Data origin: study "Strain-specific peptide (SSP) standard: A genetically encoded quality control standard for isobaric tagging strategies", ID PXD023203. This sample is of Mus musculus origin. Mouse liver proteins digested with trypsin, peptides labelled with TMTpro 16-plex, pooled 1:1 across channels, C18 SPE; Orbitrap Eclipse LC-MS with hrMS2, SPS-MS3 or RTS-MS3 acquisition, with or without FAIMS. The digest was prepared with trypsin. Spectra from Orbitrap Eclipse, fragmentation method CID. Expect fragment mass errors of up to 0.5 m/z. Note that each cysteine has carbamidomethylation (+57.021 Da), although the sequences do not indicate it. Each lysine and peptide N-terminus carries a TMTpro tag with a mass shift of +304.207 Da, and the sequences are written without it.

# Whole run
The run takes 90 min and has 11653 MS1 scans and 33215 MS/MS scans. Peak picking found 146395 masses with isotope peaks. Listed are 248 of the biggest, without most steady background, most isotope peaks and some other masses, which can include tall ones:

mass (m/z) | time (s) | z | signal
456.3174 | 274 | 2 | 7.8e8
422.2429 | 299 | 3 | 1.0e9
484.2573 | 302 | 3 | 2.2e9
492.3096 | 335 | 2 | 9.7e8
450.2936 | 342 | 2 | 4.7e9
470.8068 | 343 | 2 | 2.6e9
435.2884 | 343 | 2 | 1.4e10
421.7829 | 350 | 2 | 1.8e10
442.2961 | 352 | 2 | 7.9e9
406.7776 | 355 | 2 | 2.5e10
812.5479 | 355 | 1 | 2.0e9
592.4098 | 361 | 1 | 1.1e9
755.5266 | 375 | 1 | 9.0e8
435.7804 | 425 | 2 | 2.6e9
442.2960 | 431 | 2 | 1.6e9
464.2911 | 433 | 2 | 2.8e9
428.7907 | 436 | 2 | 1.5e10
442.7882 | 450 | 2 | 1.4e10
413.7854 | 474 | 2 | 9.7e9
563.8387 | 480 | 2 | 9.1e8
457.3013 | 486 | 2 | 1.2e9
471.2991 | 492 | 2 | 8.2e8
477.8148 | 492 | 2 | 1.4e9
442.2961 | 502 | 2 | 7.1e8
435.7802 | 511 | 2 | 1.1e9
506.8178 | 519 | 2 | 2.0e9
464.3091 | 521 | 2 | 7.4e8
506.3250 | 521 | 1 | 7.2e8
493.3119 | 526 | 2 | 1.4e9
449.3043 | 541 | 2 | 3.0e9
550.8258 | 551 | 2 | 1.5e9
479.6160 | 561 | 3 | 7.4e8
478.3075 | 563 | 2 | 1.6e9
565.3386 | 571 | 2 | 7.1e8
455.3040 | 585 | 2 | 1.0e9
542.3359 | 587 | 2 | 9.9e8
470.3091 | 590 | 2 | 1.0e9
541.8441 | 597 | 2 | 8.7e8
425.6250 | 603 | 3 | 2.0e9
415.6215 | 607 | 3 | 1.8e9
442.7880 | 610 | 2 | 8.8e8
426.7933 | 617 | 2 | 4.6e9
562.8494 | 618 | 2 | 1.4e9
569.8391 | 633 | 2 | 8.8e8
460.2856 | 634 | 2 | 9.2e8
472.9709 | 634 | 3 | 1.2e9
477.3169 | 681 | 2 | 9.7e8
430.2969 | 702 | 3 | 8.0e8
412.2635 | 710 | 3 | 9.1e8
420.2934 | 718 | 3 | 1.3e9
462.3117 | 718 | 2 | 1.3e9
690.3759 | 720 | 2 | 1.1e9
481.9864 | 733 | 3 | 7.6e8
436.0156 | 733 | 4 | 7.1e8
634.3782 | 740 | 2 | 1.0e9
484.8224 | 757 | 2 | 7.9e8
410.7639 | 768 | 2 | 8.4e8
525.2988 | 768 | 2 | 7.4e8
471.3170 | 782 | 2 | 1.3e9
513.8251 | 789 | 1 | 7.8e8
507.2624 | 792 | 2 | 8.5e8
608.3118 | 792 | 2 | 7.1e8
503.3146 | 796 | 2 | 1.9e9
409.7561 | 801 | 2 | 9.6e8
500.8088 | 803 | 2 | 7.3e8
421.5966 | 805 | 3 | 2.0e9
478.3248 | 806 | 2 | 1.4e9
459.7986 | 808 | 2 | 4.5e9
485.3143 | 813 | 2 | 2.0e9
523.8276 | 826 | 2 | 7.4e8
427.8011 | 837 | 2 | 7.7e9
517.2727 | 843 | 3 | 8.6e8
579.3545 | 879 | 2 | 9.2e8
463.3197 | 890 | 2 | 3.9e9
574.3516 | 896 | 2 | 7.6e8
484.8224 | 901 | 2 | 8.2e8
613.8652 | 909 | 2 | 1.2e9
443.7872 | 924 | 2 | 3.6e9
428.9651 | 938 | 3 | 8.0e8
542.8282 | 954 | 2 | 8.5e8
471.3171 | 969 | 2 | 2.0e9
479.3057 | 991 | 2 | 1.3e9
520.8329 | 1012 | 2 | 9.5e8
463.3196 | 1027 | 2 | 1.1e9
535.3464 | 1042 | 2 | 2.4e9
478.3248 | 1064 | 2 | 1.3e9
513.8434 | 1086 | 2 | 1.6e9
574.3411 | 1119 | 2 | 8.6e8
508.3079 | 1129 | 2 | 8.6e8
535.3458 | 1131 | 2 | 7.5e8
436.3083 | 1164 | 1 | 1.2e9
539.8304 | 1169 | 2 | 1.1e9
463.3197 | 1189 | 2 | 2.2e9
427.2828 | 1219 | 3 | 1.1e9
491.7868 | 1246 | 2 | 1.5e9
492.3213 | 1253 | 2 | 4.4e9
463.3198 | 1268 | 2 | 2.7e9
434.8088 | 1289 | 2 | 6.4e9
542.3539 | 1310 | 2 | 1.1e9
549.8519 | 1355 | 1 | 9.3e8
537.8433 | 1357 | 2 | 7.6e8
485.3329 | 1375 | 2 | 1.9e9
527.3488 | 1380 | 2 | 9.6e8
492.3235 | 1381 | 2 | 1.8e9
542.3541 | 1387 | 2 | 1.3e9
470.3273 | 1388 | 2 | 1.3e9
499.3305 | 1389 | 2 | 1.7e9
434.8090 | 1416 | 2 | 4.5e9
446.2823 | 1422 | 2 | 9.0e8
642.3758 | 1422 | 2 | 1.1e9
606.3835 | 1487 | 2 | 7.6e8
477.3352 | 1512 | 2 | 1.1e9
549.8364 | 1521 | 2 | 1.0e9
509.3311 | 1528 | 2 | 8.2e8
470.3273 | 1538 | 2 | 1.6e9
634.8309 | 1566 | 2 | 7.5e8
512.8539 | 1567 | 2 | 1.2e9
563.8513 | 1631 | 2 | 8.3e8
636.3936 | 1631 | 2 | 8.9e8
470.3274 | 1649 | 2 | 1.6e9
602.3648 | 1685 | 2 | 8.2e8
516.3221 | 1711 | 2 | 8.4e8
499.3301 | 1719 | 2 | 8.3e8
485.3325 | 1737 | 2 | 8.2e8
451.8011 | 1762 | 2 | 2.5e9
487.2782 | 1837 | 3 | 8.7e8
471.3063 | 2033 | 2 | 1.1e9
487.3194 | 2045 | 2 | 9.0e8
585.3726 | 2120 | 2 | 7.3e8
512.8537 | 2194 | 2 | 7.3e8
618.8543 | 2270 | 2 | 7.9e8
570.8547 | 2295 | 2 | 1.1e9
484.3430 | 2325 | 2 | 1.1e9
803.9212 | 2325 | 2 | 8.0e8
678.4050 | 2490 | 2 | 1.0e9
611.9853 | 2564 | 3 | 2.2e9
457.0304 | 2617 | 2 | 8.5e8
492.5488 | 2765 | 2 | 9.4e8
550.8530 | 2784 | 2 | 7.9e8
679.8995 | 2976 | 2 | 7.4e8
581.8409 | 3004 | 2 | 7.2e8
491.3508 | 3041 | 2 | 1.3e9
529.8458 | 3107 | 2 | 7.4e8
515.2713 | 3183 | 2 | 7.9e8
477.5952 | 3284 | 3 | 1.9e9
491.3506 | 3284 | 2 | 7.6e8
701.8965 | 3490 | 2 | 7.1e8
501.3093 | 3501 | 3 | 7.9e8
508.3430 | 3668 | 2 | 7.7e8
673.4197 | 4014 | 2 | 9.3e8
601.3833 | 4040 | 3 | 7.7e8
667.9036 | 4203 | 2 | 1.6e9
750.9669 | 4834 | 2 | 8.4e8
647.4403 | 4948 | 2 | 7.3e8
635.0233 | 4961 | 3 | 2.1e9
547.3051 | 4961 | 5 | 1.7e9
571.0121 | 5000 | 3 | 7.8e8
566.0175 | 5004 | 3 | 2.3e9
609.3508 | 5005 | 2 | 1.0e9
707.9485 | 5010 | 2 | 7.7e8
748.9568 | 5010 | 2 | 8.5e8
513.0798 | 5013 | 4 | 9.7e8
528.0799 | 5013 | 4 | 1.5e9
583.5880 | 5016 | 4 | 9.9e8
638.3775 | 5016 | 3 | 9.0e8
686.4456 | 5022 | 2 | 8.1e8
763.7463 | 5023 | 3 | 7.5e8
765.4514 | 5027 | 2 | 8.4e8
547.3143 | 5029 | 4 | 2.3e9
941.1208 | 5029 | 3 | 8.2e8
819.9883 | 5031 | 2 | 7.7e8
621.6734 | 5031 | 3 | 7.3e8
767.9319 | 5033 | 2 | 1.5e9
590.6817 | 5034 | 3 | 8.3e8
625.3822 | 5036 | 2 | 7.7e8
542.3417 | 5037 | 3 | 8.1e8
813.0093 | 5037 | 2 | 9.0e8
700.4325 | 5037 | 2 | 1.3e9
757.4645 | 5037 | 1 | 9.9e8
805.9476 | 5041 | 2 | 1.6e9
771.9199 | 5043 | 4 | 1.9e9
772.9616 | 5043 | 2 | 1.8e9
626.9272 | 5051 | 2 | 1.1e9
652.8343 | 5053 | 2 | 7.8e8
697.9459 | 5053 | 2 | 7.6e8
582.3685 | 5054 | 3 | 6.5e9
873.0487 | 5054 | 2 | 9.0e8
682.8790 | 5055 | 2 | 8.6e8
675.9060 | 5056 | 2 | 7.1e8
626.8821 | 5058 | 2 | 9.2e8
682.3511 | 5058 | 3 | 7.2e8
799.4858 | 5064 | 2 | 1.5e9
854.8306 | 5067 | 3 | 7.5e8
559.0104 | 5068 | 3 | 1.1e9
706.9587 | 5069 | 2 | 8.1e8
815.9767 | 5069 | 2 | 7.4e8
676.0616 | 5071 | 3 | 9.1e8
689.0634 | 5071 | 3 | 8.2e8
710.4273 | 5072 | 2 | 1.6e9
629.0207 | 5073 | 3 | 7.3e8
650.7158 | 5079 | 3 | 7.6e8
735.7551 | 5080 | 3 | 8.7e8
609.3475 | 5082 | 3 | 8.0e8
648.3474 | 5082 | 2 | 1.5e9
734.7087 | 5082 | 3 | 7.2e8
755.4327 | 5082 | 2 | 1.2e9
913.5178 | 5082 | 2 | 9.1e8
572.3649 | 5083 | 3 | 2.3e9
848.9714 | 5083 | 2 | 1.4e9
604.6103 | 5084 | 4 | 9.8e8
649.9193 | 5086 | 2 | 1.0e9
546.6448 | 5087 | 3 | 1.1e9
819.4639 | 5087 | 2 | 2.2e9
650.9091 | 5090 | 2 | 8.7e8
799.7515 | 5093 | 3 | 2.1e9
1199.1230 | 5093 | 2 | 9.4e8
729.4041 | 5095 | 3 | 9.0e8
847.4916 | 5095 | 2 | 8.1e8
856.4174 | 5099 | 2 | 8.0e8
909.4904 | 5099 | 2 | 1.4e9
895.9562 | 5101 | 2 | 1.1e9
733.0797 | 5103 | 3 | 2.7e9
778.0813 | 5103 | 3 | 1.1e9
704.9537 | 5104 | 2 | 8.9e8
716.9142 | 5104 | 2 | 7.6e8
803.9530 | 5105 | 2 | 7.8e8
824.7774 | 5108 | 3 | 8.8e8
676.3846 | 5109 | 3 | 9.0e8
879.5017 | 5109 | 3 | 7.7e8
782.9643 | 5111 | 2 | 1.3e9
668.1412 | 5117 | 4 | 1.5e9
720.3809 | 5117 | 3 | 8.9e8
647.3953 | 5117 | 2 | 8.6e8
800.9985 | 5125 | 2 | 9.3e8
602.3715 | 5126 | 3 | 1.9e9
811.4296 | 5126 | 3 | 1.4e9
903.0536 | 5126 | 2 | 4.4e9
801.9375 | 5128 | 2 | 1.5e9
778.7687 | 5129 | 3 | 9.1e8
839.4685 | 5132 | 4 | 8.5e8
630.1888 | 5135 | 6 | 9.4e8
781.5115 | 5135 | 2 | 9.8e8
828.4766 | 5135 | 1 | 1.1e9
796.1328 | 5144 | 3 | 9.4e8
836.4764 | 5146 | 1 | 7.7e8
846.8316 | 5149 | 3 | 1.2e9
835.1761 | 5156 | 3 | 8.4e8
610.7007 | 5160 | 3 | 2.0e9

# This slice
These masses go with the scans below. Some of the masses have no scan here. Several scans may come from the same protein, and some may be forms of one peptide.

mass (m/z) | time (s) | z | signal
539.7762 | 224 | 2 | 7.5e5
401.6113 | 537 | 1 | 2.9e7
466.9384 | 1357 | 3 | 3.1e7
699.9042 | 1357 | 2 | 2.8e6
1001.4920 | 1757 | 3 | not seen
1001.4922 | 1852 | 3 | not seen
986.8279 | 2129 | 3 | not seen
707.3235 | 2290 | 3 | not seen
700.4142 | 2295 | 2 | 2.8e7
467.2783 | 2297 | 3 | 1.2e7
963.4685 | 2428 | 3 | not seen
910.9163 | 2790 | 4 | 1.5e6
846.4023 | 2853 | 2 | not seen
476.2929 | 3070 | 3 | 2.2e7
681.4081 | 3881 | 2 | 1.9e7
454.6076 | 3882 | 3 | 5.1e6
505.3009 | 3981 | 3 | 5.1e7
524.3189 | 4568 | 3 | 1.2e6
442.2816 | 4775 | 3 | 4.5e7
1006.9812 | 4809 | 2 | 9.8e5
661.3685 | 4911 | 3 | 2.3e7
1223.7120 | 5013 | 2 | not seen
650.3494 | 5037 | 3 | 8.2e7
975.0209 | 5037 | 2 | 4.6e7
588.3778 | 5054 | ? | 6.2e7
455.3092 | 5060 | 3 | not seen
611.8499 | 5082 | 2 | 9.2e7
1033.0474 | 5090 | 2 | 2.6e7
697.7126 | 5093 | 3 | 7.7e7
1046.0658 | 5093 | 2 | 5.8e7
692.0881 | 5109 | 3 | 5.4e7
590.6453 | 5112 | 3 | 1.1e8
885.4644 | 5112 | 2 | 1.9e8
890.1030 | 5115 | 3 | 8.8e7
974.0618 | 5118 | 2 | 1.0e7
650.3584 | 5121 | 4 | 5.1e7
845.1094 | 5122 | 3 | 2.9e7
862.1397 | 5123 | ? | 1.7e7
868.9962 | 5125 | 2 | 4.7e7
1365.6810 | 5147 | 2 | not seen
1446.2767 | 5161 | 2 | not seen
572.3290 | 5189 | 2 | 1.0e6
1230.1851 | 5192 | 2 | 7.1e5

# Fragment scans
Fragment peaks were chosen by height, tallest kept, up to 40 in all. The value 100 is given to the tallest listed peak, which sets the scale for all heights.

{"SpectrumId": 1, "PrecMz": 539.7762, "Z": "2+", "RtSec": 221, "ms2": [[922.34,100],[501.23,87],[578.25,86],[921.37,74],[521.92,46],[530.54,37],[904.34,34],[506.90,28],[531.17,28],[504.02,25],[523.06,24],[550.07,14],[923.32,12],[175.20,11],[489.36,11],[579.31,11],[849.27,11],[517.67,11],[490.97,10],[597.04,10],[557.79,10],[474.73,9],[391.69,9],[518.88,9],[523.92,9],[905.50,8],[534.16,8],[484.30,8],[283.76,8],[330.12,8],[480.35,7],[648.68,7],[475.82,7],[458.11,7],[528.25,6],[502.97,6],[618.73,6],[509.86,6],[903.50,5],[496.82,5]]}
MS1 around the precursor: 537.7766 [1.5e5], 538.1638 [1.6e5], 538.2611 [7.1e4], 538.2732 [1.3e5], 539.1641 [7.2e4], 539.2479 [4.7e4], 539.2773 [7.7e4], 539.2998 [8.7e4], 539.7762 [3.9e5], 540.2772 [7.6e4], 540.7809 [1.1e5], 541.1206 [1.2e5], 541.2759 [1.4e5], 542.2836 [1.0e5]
Assigned peaks:
mz,ion
175.20,y1 +R
501.23,y4 +DNP
578.25,b3 +SDA
904.34,b6 +DNP
484.30,y4-NH3
489.36,b2-H2O
530.54,precursor-H2O++
579.31,b3 13C
905.50,b6 13C
Candidates, best first:
#1 SDADNPR (70%)
#2 other (30%)
Protein: H-2 class I histocompatibility antigen, K-D alpha chain (H2-K1, P01902), if the peptide is right

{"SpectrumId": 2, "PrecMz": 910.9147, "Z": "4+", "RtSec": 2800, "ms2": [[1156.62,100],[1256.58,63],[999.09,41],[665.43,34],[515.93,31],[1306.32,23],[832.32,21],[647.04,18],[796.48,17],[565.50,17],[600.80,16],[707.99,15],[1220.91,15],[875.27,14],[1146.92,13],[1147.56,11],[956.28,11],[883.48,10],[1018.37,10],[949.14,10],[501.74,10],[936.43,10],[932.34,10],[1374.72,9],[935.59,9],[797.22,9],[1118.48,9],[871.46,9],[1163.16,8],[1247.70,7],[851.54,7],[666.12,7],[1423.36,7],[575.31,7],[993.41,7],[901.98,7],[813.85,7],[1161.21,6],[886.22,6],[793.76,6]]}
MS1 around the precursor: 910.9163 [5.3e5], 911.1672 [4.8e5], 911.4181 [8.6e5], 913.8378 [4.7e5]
Assigned peaks:
mz,ion
575.31,y5
1018.37,y10
1147.56,y11 +E
1156.62,y21++
1220.91,y22++ +E
1256.58,y23++ +A
1306.32,y24++ +V
1374.72,y25++ +H
1423.36,y26++ +P
949.14,y26+++
796.48,b5
515.93,b7++ +PH
565.50,b8++ +V
600.80,b9++ +A
665.43,b10++ +E
813.85,b13++ +PAE
935.59,b15++ +NE
793.76,b19+++
956.28,b24+++
832.32,b20+++ or y23-H2O+++
999.09,b25+++ or y18-H2O++
Candidates, best first:
#1 TAMSTPHVAEPAENEHDEQDEN(+0.98)GAEASAELR (85%)
#2 other (15%)
Protein: Moesin (Msn, P26041)

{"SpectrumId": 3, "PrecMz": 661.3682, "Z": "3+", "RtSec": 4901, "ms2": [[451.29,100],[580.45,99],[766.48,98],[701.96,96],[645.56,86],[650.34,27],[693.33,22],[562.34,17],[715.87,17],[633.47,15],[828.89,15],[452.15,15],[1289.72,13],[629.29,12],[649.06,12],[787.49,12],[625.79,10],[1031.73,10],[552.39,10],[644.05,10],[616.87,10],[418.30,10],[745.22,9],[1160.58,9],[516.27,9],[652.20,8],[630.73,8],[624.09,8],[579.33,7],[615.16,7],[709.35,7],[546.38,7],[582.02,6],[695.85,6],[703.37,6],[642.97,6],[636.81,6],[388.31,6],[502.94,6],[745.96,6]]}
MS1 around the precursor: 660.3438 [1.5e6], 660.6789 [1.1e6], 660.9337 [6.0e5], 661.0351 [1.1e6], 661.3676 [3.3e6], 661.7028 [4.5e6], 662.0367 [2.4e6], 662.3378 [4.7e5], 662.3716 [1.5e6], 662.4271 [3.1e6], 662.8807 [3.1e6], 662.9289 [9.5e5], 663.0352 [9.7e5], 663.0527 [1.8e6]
Assigned peaks:
mz,ion
451.29,y1 +K
580.45,y2 +E
418.30,b1 +I
546.38,b2 +Q
787.49,b4 +LQ
516.27,b6++ +DE
1160.58,b7 +E
1289.72,b8 +E
645.56,b8++
701.96,b9++ +L
766.48,b10++ +E
562.34,y2-H2O
452.15,y1 13C
Candidates, best first:
#1 IQLQDEEELEK (99%)
Protein: Cytochrome P450 4A12A (Cyp4a12a, Q91WL5)

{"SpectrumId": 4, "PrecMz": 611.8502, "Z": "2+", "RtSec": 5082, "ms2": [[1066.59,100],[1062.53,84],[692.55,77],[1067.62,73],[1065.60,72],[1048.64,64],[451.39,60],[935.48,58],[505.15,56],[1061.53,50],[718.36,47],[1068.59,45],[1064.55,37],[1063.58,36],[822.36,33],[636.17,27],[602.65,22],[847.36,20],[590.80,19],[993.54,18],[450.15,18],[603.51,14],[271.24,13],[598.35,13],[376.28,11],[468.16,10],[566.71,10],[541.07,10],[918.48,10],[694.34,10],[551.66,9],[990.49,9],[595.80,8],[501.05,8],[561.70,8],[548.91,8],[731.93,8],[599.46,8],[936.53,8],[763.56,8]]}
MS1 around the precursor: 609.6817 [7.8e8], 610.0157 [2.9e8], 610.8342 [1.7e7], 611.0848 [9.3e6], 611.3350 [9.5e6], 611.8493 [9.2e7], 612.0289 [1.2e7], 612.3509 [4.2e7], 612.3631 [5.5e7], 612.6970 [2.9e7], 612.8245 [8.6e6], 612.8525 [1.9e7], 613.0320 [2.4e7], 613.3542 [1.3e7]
Assigned peaks:
mz,ion
718.36,y5
847.36,y6 +E
376.28,b1 +A
505.15,b2 +E
636.17,b3 +M
822.36,b4 +W
935.48,b5 +L
1048.64,b6 +I
271.24,y2-NH3
602.65,precursor-H2O++
936.53,b5 13C
Candidates, best first:
#1 AEMWLIR (99%)
Protein: UDP-glucuronosyltransferase 2B17 (Ugt2b17, P17717)

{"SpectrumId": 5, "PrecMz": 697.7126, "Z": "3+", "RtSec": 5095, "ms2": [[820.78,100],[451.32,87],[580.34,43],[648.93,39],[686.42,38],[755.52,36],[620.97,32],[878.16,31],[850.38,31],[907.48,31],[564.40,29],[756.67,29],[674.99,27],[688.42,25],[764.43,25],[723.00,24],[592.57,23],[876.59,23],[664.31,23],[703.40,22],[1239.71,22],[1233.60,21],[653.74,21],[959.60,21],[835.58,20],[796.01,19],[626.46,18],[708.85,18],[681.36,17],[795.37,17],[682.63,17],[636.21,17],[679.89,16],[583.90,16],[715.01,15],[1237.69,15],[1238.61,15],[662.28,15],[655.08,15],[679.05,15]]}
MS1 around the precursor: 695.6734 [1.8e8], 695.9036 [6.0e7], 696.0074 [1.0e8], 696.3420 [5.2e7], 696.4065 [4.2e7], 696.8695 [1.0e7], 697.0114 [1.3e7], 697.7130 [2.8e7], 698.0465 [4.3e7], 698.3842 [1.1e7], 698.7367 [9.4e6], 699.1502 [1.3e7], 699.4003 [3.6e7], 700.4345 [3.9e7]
Assigned peaks:
mz,ion
451.32,y1 +K
580.34,y2 +E
795.37,y4 +SQ
703.40,b4
850.38,b5 +F
907.48,b6 +G
648.93,b9++ +PYE
820.78,b12++ +SQE
583.90,y7-H2O++
Candidates, best first:
#1 DGLLFGPYESQEK (99%)
Protein: Dimethylglycine dehydrogenase, mitochondrial (Dmgdh, Q9DBT9)

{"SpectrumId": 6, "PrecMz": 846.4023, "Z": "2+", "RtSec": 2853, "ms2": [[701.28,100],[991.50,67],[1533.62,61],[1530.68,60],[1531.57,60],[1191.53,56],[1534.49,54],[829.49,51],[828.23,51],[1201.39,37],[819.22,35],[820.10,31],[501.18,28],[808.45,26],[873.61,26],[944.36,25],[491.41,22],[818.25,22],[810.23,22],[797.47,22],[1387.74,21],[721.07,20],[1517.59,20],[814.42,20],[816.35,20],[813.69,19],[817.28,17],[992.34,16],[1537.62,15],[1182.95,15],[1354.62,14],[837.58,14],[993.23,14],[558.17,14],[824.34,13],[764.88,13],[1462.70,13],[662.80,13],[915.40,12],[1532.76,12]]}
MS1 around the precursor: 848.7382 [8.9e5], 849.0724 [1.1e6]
Assigned peaks:
mz,ion
501.18,y3 +YYR
701.28,y5 +AE
816.35,y6 +D
944.36,y8 +AG
1201.39,y10 +EQ
491.41,b1 +W
819.22,b4 +EQA
991.50,b6 +GD
1191.53,b8 +AE
1354.62,b9 +Y
1517.59,b10 +Y
837.58,precursor-H2O++
992.34,b6 13C
Candidates, best first:
#1 WEQAGDAEYYR (99%)
Protein: H-2 class I histocompatibility antigen, K-D alpha chain (H2-K1, P01902)

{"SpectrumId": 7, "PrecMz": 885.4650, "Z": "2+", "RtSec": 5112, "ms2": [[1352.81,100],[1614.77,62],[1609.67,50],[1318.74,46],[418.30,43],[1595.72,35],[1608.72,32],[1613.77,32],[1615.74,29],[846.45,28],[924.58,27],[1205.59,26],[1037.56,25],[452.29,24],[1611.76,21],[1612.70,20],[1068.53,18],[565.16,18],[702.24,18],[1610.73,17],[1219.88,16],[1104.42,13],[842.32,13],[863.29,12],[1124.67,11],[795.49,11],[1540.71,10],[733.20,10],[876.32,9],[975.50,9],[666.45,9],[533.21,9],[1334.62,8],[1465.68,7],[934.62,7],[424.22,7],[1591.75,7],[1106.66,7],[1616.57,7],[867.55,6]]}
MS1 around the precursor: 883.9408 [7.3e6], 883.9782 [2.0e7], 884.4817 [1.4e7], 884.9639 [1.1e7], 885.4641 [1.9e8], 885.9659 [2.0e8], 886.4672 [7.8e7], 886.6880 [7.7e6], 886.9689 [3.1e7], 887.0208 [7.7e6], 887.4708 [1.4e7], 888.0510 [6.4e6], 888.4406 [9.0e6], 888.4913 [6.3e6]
Assigned peaks:
mz,ion
418.30,y3 +QDR
533.21,y4 +D
733.20,y6 +SL
846.45,y7 +L
975.50,y8 +E
1104.42,y9 +E
1205.59,y10 +T
1318.74,y11 +L
452.29,b1 +F
565.16,b2 +L
666.45,b3 +T
795.49,b4 +E
924.58,b5 +E
1037.56,b6 +L
1124.67,b7 +S
1352.81,b9 +LD
1595.72,b11 +QD
1106.66,b7-H2O
1219.88,b8-H2O
1334.62,b9-H2O
424.22,a1
876.32,precursor-H2O++
Candidates, best first:
#1 FLTEELSLDQDR (99%)
Protein: glutathione transferase (Gm20441, G3UYJ7)

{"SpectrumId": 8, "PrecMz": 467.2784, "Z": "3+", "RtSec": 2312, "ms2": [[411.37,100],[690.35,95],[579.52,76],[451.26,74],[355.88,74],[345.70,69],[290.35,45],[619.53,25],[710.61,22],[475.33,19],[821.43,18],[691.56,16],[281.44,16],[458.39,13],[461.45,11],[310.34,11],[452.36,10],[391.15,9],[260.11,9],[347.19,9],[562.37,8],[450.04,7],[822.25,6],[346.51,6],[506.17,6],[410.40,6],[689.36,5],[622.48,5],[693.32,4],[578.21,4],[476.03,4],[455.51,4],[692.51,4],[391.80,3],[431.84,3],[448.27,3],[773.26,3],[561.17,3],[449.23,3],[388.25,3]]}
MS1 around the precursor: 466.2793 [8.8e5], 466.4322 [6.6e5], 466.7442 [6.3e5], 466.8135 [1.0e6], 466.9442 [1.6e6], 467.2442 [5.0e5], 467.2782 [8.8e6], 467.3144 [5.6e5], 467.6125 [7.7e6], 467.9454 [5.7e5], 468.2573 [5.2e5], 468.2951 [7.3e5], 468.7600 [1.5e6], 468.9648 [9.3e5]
Assigned peaks:
mz,ion
451.26,y1 +K
579.52,y2 +Q
290.35,y2++
710.61,y3 +M
355.88,y3++
391.15,y4++ +A
506.17,b2 +SN
619.53,b3 +I
310.34,b3++
690.35,b4 +A
345.70,b4++
821.43,b5 +M
411.37,b5++
475.33,b6++ +Q
562.37,y2-NH3
693.32,y3-NH3
461.45,precursor-H2O+++
452.36,y1 13C
822.25,b5 13C
Candidates, best first:
#1 SNIAMQK (99%)
Protein: Glycine N-acyltransferase (Glyat, Q91XE0)

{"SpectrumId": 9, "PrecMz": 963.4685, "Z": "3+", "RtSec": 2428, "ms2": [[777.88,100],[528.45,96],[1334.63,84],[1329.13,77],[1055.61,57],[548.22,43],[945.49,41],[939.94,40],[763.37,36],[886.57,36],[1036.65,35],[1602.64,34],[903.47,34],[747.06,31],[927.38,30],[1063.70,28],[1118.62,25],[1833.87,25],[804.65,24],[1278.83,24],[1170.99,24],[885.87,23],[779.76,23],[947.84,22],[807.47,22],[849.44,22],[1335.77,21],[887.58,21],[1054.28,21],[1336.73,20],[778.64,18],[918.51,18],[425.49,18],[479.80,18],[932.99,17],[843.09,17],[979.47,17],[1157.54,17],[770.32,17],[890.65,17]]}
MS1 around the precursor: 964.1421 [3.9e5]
Assigned peaks:
mz,ion
1118.62,y12
777.88,y16++
1334.63,b10
1157.54,b20++
1278.83,b23++ +TAA
885.87,y18++ or b14++
1335.77,b10 13C
Candidates, best first:
#1 SEGQLNGETNPPIEGNQAGDTAASAR (60%)
#2 other (40%)
Protein: Protein SON (Son, Q9QX47), if the peptide is right

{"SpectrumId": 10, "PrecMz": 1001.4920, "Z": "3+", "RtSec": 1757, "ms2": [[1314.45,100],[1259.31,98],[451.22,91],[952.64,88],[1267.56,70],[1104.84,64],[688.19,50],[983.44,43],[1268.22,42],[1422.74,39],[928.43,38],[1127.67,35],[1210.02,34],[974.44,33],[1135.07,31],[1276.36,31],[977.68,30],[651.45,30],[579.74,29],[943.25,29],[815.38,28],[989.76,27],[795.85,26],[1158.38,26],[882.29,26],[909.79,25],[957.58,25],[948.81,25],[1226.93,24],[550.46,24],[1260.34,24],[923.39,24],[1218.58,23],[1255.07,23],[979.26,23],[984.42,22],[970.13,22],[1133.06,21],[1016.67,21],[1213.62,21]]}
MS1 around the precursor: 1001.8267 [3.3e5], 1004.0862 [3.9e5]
Assigned peaks: none
Candidates, best first: unknown

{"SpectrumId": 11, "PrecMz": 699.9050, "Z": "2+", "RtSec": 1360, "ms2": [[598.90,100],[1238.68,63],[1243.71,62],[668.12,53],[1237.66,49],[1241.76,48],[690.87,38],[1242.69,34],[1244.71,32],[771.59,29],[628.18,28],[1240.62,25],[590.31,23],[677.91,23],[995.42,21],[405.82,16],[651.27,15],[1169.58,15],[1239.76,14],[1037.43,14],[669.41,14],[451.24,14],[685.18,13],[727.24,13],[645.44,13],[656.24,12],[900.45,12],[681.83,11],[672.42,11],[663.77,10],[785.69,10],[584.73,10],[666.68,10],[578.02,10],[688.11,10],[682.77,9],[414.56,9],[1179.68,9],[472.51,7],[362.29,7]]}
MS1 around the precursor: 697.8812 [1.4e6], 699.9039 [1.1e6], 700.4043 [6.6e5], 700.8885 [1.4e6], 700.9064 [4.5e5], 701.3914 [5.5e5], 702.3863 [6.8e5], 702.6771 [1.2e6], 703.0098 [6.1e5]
Assigned peaks:
mz,ion
472.51,y4
672.42,y6 +TV
771.59,y7 +V
900.45,y8 +E
1037.43,y9 +H
362.29,b1 +G
628.18,b3 +HE
727.24,b4 +V
598.90,b8++
1179.68,b8-NH3
690.87,precursor-H2O++
Candidates, best first:
#1 GHEVTVLRPS (99%)
Protein: UDP-glucuronosyltransferase 2B17 (Ugt2b17, P17717)

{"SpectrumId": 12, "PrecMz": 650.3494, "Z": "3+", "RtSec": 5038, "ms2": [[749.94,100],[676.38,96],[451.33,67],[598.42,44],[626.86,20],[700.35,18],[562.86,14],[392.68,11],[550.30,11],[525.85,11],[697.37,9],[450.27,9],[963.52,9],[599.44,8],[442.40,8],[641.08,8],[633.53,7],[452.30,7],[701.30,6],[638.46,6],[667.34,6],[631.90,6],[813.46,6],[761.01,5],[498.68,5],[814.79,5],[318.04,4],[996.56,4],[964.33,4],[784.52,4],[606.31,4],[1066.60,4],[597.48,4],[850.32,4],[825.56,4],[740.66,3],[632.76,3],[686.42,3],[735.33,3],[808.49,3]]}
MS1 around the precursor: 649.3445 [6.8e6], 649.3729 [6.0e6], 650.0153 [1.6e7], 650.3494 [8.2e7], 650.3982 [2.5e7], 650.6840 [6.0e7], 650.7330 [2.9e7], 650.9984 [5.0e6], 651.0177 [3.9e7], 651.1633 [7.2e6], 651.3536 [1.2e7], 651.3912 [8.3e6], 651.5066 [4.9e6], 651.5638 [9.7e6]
Assigned peaks:
mz,ion
451.33,y1 +K
598.42,y2 +F
784.52,y4 +DA
392.68,y4++
450.27,y5++ +D
550.30,y7++ +LS
606.31,b3 +LTS
735.33,b4 +E
850.32,b5 +D
963.52,b6 +L
525.85,b7++ +S
641.08,b9++ +DD
676.38,b10++ +A
749.94,b11++ +F
631.90,b9-H2O++
667.34,b10-H2O++
452.30,y1 13C
599.44,y2 13C
964.33,b6 13C
Candidates, best first:
#1 LTSEDLSDDAFK (99%)
Protein: Dimethylglycine dehydrogenase, mitochondrial (Dmgdh, Q9DBT9)

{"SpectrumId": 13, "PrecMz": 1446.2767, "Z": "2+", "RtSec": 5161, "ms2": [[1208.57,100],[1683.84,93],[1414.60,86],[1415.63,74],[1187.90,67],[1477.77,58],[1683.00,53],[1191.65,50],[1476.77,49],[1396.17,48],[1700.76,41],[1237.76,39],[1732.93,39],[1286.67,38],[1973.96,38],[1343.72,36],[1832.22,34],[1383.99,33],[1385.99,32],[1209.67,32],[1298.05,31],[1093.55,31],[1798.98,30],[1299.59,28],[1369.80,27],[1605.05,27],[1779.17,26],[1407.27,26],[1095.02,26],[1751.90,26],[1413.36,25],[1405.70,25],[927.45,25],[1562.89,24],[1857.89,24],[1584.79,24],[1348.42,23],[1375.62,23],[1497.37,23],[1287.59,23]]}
Assigned peaks:
mz,ion
1191.65,y8
1476.77,y11 +GLD
927.45,b6
1299.59,b9 +WAD
1414.60,b10 +D
1584.79,b12 +GL
1857.89,b15 +DTG
1415.63,b10 13C
Candidates, best first:
#1 GGFTIFWADDGLDTGDLLLQK selected as M+1 (80%)
#2 other (20%)
Protein: Cytosolic 10-formyltetrahydrofolate dehydrogenase (Aldh1l1, Q8R0Y6), if the peptide is right

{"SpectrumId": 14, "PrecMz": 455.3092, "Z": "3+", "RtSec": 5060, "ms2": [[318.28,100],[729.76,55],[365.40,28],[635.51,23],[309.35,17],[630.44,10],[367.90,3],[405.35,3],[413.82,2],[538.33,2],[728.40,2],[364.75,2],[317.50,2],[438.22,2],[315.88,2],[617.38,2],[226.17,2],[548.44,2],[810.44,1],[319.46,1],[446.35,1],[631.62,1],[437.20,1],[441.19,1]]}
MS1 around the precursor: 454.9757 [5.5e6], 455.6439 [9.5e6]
Assigned peaks:
mz,ion
538.33,y2 +SK
635.51,y3 +P
318.28,y3++
367.90,y4++ +V
630.44,b3 +IVL
729.76,b4 +V
365.40,b4++
413.82,b5++ +P
309.35,y3-H2O++
631.62,b3 13C
Candidates, best first:
#1 IVLVPSK (98%)
Protein: Sterol 26-hydroxylase, mitochondrial (Cyp27a1, Q9DBG1) (or a close relative)

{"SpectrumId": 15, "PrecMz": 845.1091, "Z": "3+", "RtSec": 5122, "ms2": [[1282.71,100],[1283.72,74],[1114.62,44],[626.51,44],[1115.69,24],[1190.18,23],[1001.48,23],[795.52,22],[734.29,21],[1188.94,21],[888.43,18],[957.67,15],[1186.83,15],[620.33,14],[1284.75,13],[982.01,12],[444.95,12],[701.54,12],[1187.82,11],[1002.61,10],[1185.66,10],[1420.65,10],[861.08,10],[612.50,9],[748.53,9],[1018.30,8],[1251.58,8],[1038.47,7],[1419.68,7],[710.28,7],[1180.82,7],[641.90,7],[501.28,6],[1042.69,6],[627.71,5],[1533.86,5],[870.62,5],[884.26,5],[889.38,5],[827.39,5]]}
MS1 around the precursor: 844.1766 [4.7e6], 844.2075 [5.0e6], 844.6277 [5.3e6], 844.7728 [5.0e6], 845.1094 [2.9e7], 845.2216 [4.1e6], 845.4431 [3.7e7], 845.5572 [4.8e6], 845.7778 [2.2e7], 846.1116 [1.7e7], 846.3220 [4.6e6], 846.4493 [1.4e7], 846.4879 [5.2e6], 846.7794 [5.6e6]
Assigned peaks:
mz,ion
795.52,y7
1038.47,y10 +GSV
1185.66,y11 +F
1282.71,y12 +P
641.90,y12++
1419.68,y13 +H
710.28,y13++
957.67,y18++
620.33,b3 +EAD
734.29,b4 +N
888.43,b6 +PG
444.95,b6++
1001.48,b7 +I
501.28,b7++
1114.62,b8 +L
1251.58,b9 +H
626.51,b9++
748.53,b11++ +PF
701.54,y13-H2O++
861.08,b14-H2O++
889.38,b6 13C
1002.61,b7 13C
1115.69,b8 13C
1283.72,y12 13C
Candidates, best first:
#1 EADNPGILHPFGSVPFGYGVR (99%)
Protein: Sterol 26-hydroxylase, mitochondrial (Cyp27a1, Q9DBG1)

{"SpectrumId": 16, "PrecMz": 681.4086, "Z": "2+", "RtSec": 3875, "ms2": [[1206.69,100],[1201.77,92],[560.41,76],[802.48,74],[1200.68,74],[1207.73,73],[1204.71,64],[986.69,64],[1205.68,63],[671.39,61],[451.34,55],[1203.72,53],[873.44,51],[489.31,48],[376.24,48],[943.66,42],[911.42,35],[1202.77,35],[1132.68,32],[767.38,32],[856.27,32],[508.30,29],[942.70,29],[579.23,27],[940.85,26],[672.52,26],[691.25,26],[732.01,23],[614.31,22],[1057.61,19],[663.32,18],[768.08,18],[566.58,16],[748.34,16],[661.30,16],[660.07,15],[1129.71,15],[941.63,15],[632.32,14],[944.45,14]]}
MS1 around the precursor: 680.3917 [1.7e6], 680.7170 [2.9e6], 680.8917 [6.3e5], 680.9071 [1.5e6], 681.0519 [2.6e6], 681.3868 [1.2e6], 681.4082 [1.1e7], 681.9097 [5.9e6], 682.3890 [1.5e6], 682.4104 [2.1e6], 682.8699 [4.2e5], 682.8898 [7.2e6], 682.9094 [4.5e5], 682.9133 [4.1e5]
Assigned peaks:
mz,ion
451.34,y1 +K
614.31,y2 +Y
671.39,y3 +G
802.48,y4 +M
873.44,y5 +A
986.69,y6 +L
376.24,b1 +A
489.31,b2 +L
560.41,b3 +A
748.34,b5 +MG
911.42,b6 +Y
Candidates, best first:
#1 ALAMGYK (99%)
Protein: Trifunctional enzyme subunit beta, mitochondrial (Hadhb, Q99JY0)

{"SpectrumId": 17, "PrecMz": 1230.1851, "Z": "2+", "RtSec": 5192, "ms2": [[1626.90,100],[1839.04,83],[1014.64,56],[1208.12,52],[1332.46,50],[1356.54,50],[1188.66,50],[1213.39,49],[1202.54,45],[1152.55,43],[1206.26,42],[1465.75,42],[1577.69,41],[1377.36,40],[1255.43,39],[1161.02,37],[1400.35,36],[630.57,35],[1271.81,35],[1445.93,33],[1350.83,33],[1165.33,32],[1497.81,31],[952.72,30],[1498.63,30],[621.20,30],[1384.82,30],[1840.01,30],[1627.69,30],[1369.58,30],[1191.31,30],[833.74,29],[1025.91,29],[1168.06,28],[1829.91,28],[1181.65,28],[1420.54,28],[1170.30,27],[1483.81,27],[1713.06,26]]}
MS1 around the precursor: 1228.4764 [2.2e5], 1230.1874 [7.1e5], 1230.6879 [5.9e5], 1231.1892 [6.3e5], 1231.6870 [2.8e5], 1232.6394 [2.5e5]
Assigned peaks:
mz,ion
630.57,y5
1014.64,y9
1271.81,y12 +SAV
1384.82,y13 +L
1497.81,y14 +L
1626.90,y15 +E
1839.04,y17 +PD
621.20,b3 +NTT
833.74,b5 +PD
1188.66,b8 +ELL
1445.93,b11 +SAV
1829.91,b15
1713.06,b14-H2O
1498.63,y14 13C
1840.01,y17 13C
Candidates, best first:
#1 NTTPDELLSAVLTAVLQDVR (90%)
Protein: 3-ketoacyl-CoA thiolase A, peroxisomal (Acaa1a, Q921H8)

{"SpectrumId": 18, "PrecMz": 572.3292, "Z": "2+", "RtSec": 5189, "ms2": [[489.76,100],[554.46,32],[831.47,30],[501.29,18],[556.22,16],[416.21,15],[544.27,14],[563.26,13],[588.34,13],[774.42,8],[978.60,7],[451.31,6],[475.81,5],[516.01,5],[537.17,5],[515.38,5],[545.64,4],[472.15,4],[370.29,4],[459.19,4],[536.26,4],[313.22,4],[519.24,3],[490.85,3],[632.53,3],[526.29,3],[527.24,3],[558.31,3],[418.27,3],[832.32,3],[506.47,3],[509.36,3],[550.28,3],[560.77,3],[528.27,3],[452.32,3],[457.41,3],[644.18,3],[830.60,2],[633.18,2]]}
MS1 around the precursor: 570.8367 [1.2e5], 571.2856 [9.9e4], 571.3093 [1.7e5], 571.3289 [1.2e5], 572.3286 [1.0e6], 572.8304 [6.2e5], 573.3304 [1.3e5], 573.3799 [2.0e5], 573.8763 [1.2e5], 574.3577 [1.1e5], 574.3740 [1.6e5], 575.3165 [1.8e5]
Assigned peaks:
mz,ion
313.22,y2 +FF
370.29,y3 +G
556.22,y4 +W
418.27,b1 +L
588.34,b3 +GI
774.42,b4 +W
831.47,b5 +G
978.60,b6 +F
457.41,b2-H2O
563.26,precursor-H2O++
832.32,b5 13C
Candidates, best first:
#1 LGIWGFF (99%)
Protein: Carboxylesterase 1D (Ces1d, Q8VCT4) (or a close relative)

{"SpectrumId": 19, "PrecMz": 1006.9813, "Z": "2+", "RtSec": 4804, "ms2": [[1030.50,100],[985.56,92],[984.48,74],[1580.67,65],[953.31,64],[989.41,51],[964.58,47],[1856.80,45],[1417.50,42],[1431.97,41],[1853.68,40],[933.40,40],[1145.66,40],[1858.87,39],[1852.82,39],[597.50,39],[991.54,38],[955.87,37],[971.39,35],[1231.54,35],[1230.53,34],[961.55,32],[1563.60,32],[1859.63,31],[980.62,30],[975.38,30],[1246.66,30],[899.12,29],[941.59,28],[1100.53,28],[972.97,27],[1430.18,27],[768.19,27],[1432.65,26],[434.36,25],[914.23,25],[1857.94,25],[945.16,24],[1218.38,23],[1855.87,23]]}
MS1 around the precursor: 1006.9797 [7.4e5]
Assigned peaks:
mz,ion
768.19,y4
984.48,y6 +SE
1230.53,y8 +MD
434.36,b1 +E
597.50,b2 +Y
914.23,b4 +WM
Candidates, best first:
#1 EYWMDSEGEMK (80%)
#2 other (20%)
Protein: Activated RNA polymerase II transcriptional coactivator p15 (Sub1, P11031), if the peptide is right

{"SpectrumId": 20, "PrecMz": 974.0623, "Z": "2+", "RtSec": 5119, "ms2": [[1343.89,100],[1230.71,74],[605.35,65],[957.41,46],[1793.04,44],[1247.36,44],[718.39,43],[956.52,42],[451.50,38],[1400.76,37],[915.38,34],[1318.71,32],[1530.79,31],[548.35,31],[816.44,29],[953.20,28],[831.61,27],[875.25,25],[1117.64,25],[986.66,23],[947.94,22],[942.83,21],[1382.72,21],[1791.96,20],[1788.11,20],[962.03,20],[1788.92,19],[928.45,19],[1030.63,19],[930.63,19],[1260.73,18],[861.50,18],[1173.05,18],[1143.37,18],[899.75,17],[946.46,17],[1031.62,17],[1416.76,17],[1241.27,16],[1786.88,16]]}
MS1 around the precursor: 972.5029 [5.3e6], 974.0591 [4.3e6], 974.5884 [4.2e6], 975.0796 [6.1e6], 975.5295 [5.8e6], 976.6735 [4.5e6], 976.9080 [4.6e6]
Assigned peaks:
mz,ion
718.39,y6
1030.63,y10
1143.37,y11 +I
1230.71,y12 +S
1416.76,y14 +VS
1530.79,b13
899.75,b6-H2O
946.46,a7
956.52,b7-H2O or y9-NH3
Candidates, best first:
#1 LLVSSIGVVGTAEQNR (75%)
#2 other (25%)
Protein: glutathione transferase (Gm20441, G3UYJ7), if the peptide is right

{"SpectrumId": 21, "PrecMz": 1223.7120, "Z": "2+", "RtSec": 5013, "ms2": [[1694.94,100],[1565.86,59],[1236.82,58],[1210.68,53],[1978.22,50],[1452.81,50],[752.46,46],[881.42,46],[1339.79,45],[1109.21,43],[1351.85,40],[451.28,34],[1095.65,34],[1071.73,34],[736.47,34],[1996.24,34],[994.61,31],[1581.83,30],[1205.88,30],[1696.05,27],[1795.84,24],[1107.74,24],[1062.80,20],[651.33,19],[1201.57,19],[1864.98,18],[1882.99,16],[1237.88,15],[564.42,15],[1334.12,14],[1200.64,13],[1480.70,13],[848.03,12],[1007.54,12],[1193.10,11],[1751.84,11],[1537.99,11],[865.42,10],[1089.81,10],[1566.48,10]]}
Assigned peaks:
mz,ion
451.28,y1 +K
564.42,y2 +L
651.33,y3 +S
752.46,y4 +T
881.42,y5 +E
994.61,y6 +L
1107.74,y7 +L
1236.82,y8 +E
1351.85,y9 +D
1480.70,y10 +E
1581.83,y11 +T
1007.54,y12++ +K
865.42,b2 +QK
1095.65,b4 +TE
1210.68,b5 +D
1339.79,b6 +E
1452.81,b7 +L
1565.86,b8 +L
1694.94,b9 +E
848.03,b9++
1795.84,b10 +T
1882.99,b11 +S
1996.24,b12 +L
1864.98,b11-H2O
1537.99,a8
1237.88,y8 13C
1696.05,b9 13C
Candidates, best first:
#1 QKTEDELLETSLK (99%)
Protein: Carboxylesterase 1D (Ces1d, Q8VCT4)

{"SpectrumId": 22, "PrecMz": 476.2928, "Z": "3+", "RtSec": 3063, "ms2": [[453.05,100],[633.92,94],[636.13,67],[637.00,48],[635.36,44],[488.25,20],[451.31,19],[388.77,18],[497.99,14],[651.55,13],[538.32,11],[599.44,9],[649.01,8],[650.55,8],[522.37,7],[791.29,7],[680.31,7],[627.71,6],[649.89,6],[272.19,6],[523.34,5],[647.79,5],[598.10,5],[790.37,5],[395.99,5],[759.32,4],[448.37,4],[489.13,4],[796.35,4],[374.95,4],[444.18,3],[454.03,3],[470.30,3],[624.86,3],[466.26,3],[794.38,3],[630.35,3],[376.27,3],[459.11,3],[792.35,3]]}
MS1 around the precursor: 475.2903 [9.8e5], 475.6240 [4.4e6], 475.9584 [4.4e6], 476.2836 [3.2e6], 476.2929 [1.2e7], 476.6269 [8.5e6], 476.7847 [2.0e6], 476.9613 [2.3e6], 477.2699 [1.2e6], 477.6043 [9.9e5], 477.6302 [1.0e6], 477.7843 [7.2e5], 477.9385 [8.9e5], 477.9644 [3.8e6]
Assigned peaks:
mz,ion
451.31,y1 +K
538.32,y2 +S
635.36,y3 +P
453.05,y5++ +LR
488.25,y6++ +A
636.13,b3 +M(+15.99)AL
Candidates, best first:
#1 M(+15.99)ALRPSK (98%)
Protein: TBC1 domain family member 20 (Tbc1d20, Q9D9I4)

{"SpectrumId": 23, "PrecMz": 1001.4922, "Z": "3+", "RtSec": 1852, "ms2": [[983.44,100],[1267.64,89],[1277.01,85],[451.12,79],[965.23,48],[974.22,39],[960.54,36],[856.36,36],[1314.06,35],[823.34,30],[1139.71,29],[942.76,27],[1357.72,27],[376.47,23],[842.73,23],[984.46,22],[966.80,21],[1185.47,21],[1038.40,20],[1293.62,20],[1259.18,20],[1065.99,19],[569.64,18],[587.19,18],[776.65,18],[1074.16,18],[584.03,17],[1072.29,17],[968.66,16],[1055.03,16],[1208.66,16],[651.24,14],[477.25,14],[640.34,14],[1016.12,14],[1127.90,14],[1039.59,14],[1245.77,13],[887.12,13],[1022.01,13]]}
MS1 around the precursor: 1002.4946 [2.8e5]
Assigned peaks:
mz,ion
451.12,y1 +K
651.24,y3 +TV
823.34,y5 +GS(+27.99)
1038.40,y7 +QS
1139.71,y8 +T
1267.64,y9 +Q
966.80,y16++
1074.16,y19++ +SGA
1208.66,y22++ +TPA
1314.06,y24++ +PN
587.19,b3 +APN
856.36,b6 +TPA
1185.47,b10
1357.72,b12 +GD
1277.01,b24++
974.22,b18-H2O++
983.44,b18++ or b8-NH3
1039.59,y7 13C
Candidates, best first:
#1 APNTPASGANGDGSM(+15.99)SQTQSGS(+27.99)TVK (55%)
#2 APNTPASGANGDGSM(+15.99)SQTQS(+27.99)GSTVK (15%)
#3 APNTPASGANGDGSM(+15.99)SQTQSGST(+27.99)VK (15%)
#4 other (15%)
The peaks do not settle the modification site.
Protein: Protease 1 (P15636, Achromobacter lyticus), a common contaminant

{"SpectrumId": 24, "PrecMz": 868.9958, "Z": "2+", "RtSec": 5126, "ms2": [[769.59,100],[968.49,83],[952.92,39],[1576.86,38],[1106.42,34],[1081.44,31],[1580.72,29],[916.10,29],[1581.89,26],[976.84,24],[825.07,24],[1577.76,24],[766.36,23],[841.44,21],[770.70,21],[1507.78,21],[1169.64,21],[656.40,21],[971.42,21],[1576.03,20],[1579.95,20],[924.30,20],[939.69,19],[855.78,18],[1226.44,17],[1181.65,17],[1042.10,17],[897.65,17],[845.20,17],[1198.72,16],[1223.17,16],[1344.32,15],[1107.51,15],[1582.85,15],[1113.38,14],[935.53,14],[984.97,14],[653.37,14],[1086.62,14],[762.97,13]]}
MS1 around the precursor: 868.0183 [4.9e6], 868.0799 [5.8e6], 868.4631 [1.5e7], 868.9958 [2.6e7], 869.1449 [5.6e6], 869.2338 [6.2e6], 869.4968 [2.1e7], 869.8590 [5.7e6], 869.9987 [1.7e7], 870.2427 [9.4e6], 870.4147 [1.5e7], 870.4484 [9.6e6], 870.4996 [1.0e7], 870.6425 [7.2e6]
Assigned peaks:
mz,ion
656.40,y6
769.59,y7 +I
971.42,y9 +SD
1198.72,y11 +NI
653.37,b3 +SFN
766.36,b4 +I
968.49,b6 +SD
1081.44,b7 +I
1181.65,y11-NH3
770.70,y7 13C
Candidates, best first:
#1 SFNISDIPVTAIR (90%)
Protein: Dimethylglycine dehydrogenase, mitochondrial (Dmgdh, Q9DBT9)

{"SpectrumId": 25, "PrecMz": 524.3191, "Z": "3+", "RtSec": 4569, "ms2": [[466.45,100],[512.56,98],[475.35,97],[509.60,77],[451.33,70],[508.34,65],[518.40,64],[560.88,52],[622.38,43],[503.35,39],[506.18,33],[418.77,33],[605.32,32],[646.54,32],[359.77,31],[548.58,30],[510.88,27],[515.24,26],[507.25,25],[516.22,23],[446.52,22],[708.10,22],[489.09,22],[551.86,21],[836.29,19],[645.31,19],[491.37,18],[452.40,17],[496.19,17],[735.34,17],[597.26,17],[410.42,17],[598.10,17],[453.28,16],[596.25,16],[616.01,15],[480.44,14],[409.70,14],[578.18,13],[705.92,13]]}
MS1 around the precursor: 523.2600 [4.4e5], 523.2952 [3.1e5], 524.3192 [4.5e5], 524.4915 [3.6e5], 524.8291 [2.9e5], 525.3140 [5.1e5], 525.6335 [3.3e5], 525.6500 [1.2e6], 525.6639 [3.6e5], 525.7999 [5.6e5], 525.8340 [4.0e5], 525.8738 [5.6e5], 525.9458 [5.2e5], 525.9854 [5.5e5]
Assigned peaks:
mz,ion
451.33,y1 +K
508.34,y2 +G
622.38,y3 +N
605.32,y8++
560.88,b8++
466.45,b6-H2O++
551.86,b8-H2O++
409.70,b5-H2O++ or y5-H2O++
418.77,y5++ or b5++
475.35,b2 or b6++
491.37,y6-H2O++ or y2-NH3
735.34,b4 or y4
518.40,precursor-H2O+++
452.40,y1 13C
Candidates, best first:
#1 GIPYTLNGK (99%)
Protein: Acetoacetyl-CoA synthetase (Aacs, Q9D2R0)

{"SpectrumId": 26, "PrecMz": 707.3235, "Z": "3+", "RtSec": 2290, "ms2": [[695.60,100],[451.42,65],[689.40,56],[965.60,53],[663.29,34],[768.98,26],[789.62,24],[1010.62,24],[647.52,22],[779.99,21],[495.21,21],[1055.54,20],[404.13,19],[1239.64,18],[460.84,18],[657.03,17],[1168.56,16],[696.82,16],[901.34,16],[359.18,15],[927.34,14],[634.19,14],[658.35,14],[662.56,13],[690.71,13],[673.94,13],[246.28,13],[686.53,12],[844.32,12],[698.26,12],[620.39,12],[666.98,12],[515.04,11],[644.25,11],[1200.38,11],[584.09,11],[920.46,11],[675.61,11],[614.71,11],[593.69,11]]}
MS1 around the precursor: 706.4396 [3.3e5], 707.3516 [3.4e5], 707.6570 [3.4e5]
Assigned peaks:
mz,ion
584.09,y6
927.34,y9 +TLE
1200.38,y12 +SGE
634.19,b3 +TVE
920.46,b6 +NAT
768.98,b12++
844.32,b13++ +E(+21.98)
901.34,b14++ +N
965.60,b16++ +GA
695.60,b11-H2O++
Candidates, best first:
#1 TVENATSGETLEENGAGD with a sodium ion in place of a proton (+21.982 Da); the site is not settled (40%)
#2 other (60%)
Protein: Proliferation-associated protein 2G4 (Pa2g4, P50580), if the peptide is right

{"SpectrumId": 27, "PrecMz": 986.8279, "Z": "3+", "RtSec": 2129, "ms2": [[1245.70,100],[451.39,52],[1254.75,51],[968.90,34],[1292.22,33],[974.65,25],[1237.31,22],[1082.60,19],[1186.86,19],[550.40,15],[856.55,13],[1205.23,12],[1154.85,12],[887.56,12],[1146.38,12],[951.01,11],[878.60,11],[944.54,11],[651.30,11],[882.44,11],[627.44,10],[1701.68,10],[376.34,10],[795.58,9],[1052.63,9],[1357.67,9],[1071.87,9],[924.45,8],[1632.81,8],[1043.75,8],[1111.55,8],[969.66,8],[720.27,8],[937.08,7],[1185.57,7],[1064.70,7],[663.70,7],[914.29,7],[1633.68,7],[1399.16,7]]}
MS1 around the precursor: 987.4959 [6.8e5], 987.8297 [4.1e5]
Assigned peaks:
mz,ion
451.39,y1 +K
550.40,y2 +V
651.30,y3 +T
795.58,y5 +GS
882.44,y6 +S
887.56,y15++
944.54,y16++ +N
1186.86,y22++
1292.22,y24++ +PN
376.34,b1 +A
856.55,b6
1185.57,b10
1357.67,b12 +GD
1632.81,b15 +GSM
924.45,b17++ +SQ
1082.60,b20++ +TQS
1154.85,b22++ +GS
1205.23,b23++ +T
1254.75,b24++ +V
878.60,y15-H2O++
1245.70,b24-H2O++
1633.68,b15 13C
Candidates, best first:
#1 APNTPASGANGDGSMSQTQSGSTVK (99%)
Protein: Protease 1 (P15636, Achromobacter lyticus), a common contaminant

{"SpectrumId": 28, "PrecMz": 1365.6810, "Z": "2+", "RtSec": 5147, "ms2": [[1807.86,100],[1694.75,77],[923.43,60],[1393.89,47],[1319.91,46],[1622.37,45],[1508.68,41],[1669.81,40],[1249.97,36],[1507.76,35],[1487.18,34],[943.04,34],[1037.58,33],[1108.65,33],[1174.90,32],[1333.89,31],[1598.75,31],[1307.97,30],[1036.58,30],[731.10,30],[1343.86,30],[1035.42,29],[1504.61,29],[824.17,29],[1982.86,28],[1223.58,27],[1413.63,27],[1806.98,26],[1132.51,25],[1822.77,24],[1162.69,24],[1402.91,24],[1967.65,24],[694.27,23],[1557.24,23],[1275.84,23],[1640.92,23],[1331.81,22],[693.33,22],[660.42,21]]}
Assigned peaks: none
Candidates, best first: unidentified

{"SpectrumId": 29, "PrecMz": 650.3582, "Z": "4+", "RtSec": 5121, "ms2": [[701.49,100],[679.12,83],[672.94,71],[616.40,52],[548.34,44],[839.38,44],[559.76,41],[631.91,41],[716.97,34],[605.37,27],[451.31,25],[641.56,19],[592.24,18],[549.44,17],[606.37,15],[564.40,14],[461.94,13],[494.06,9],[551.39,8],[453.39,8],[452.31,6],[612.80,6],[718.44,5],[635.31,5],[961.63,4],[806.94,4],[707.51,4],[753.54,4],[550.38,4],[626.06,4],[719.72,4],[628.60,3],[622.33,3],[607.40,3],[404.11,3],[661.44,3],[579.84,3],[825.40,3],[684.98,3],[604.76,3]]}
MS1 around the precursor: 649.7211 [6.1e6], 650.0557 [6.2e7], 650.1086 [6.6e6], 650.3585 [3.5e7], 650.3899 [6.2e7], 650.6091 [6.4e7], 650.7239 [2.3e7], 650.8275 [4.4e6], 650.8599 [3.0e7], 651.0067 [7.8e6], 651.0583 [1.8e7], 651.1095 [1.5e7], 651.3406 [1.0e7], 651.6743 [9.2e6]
Assigned peaks:
mz,ion
451.31,y1 +K
564.40,y2 +L
825.40,y4 +FN
461.94,y5++ +P
628.60,b8++
684.98,b9++ +I
753.54,b10++ +H
839.38,b12++ +GN
559.76,b12+++
679.12,b15+++ +PFN
716.97,b16+++ +L
661.44,y3-NH3
452.31,y1 13C
Candidates, best first:
#1 VYGTVYHMIHGNPFNLK (99%)
Protein: Glycine N-acyltransferase (Glyat, Q91XE0)

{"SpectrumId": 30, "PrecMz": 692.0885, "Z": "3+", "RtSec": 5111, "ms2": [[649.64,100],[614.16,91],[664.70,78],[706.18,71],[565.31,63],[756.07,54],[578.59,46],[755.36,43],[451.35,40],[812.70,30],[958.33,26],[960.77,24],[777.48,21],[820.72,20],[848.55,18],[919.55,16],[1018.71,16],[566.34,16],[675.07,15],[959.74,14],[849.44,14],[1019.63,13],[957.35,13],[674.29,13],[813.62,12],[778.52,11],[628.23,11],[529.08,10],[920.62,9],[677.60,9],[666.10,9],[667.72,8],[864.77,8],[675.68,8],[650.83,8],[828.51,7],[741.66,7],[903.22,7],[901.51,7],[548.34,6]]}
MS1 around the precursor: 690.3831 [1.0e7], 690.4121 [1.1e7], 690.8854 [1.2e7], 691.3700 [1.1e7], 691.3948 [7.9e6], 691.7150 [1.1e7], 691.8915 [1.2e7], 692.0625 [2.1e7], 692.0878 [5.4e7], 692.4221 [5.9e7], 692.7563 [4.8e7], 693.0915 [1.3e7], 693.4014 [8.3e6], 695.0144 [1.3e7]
Assigned peaks:
mz,ion
451.35,y1 +K
565.31,y2 +N
777.48,y4 +LV
848.55,y5 +A
529.08,y7++ +HA
628.23,y9++ +VV
1018.71,b7
614.16,b9++ +HA
649.64,b10++ +A
706.18,b11++ +L
755.36,b12++ +V
812.70,b13++ +N
548.34,y2-NH3
578.59,y8++ or b8++
919.55,y6 or b6
566.34,y2 13C
778.52,y4 13C
1019.63,b7 13C
Candidates, best first:
#1 LSSLDVVHAALVNK (99%)
Protein: Glycine N-acyltransferase (Glyat, Q91XE0)

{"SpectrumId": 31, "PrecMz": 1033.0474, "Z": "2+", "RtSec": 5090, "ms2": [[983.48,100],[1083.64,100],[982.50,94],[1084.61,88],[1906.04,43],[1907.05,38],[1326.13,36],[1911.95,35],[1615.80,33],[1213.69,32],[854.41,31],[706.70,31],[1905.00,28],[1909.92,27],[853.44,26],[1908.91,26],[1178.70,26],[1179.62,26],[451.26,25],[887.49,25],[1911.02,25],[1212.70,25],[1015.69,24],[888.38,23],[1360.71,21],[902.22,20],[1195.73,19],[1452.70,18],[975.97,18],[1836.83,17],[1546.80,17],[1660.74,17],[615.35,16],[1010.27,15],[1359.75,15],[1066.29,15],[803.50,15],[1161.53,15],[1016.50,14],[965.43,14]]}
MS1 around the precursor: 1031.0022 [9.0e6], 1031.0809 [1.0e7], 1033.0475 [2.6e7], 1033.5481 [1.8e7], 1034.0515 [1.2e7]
Assigned peaks:
mz,ion
451.26,y1 +K
887.49,y5
1083.64,y7 +PV
1212.70,y8 +E
1359.75,y9 +F
853.44,b4
982.50,b5 +E
1178.70,b7 +PV
1195.73,y8-NH3
965.43,b5-NH3
1161.53,b7-NH3
Candidates, best first:
#1 TNWFEPVGSEYK (90%)
Protein: Dimethylglycine dehydrogenase, mitochondrial (Dmgdh, Q9DBT9)

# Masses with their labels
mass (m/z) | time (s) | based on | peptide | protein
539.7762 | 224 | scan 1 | SDADNPR (uncertain) | H2-K1, if the peptide is right
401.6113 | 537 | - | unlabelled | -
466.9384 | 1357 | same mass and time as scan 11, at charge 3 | GHEVTVLRPS | Ugt2b17
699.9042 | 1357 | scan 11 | GHEVTVLRPS | Ugt2b17
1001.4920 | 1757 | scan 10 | unlabelled | -
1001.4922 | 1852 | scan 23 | APNTPASGANGDGSM(+15.99)SQTQSGS(+27.99)TVK (site uncertain) | Protease 1 (P15636) of Achromobacter lyticus, a contaminant
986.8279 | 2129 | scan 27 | APNTPASGANGDGSMSQTQSGSTVK | Protease 1 (P15636) of Achromobacter lyticus, a contaminant
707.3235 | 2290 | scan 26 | TVENATSGETLEENGAGD + a sodium ion in place of a proton (+21.982 Da) (site open) (only a guess) | Pa2g4, if the peptide is right
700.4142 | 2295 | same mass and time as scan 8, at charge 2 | SNIAMQK | Glyat
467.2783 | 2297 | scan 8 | SNIAMQK | Glyat
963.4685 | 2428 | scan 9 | SEGQLNGETNPPIEGNQAGDTAASAR (uncertain) | Son, if the peptide is right
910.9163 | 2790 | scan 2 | TAMSTPHVAEPAENEHDEQDEN(+0.98)GAEASAELR | Msn
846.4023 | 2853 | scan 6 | WEQAGDAEYYR | H2-K1
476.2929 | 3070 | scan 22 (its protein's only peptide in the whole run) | M(+15.99)ALRPSK | Tbc1d20 (rests on one peptide)
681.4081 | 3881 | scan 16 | ALAMGYK | Hadhb
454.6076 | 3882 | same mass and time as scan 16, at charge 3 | ALAMGYK | Hadhb
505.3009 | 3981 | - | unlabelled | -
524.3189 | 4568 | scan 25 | GIPYTLNGK | Aacs
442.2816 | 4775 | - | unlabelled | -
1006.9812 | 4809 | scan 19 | EYWMDSEGEMK (uncertain) | Sub1, if the peptide is right
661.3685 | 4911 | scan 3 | IQLQDEEELEK | Cyp4a12a
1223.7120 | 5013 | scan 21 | QKTEDELLETSLK | Ces1d
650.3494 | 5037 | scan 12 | LTSEDLSDDAFK | Dmgdh
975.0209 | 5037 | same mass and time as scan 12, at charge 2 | LTSEDLSDDAFK | Dmgdh
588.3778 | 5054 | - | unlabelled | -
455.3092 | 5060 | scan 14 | IVLVPSK | Cyp27a1 (or a close relative)
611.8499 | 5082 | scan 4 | AEMWLIR | Ugt2b17
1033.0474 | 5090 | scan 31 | TNWFEPVGSEYK | Dmgdh
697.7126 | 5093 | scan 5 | DGLLFGPYESQEK | Dmgdh
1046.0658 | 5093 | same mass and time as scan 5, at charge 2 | DGLLFGPYESQEK | Dmgdh
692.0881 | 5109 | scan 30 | LSSLDVVHAALVNK | Glyat
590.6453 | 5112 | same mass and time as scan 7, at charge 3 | FLTEELSLDQDR | glutathione transferase (G3UYJ7)
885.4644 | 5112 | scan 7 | FLTEELSLDQDR | glutathione transferase (G3UYJ7)
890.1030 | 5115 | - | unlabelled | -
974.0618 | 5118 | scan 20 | LLVSSIGVVGTAEQNR (uncertain) | glutathione transferase (G3UYJ7), if the peptide is right
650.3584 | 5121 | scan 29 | VYGTVYHMIHGNPFNLK | Glyat
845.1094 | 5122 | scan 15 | EADNPGILHPFGSVPFGYGVR | Cyp27a1
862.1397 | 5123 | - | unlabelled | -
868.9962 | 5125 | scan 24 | SFNISDIPVTAIR | Dmgdh
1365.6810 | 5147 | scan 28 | unlabelled | -
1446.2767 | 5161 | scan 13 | GGFTIFWADDGLDTGDLLLQK selected as M+1 (uncertain) | Aldh1l1, if the peptide is right
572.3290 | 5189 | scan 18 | LGIWGFF | Ces1d (or a close relative)
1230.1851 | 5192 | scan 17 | NTTPDELLSAVLTAVLQDVR | Acaa1a

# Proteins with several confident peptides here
- Scans 4 and 11: 2 peptides of UDP-glucuronosyltransferase 2B17 (Ugt2b17, P17717). These scans cover residues 50-59 and 254-260 of its 530 residues.
- Scans 5, 12, 24 and 31: 4 peptides of Dimethylglycine dehydrogenase, mitochondrial (Dmgdh, Q9DBT9). These scans cover residues 298-310, 505-516, 637-648 and 654-666 of its 869 residues.
- Scans 8, 29 and 30: 3 peptides of Glycine N-acyltransferase (Glyat, Q91XE0). These scans cover residues 28-44, 170-183 and 268-274 of its 296 residues.
- Scans 14 and 15: 2 peptides of Sterol 26-hydroxylase, mitochondrial (Cyp27a1, Q9DBG1). These scans cover residues 457-477 and 517-523 of its 533 residues. 1 of the peptides could also come from a close relative.
- Scans 18 and 21: 2 peptides of Carboxylesterase 1D (Ces1d, Q8VCT4). These scans cover residues 172-178 and 287-299 of its 565 residues. 1 of the peptides could also come from a close relative.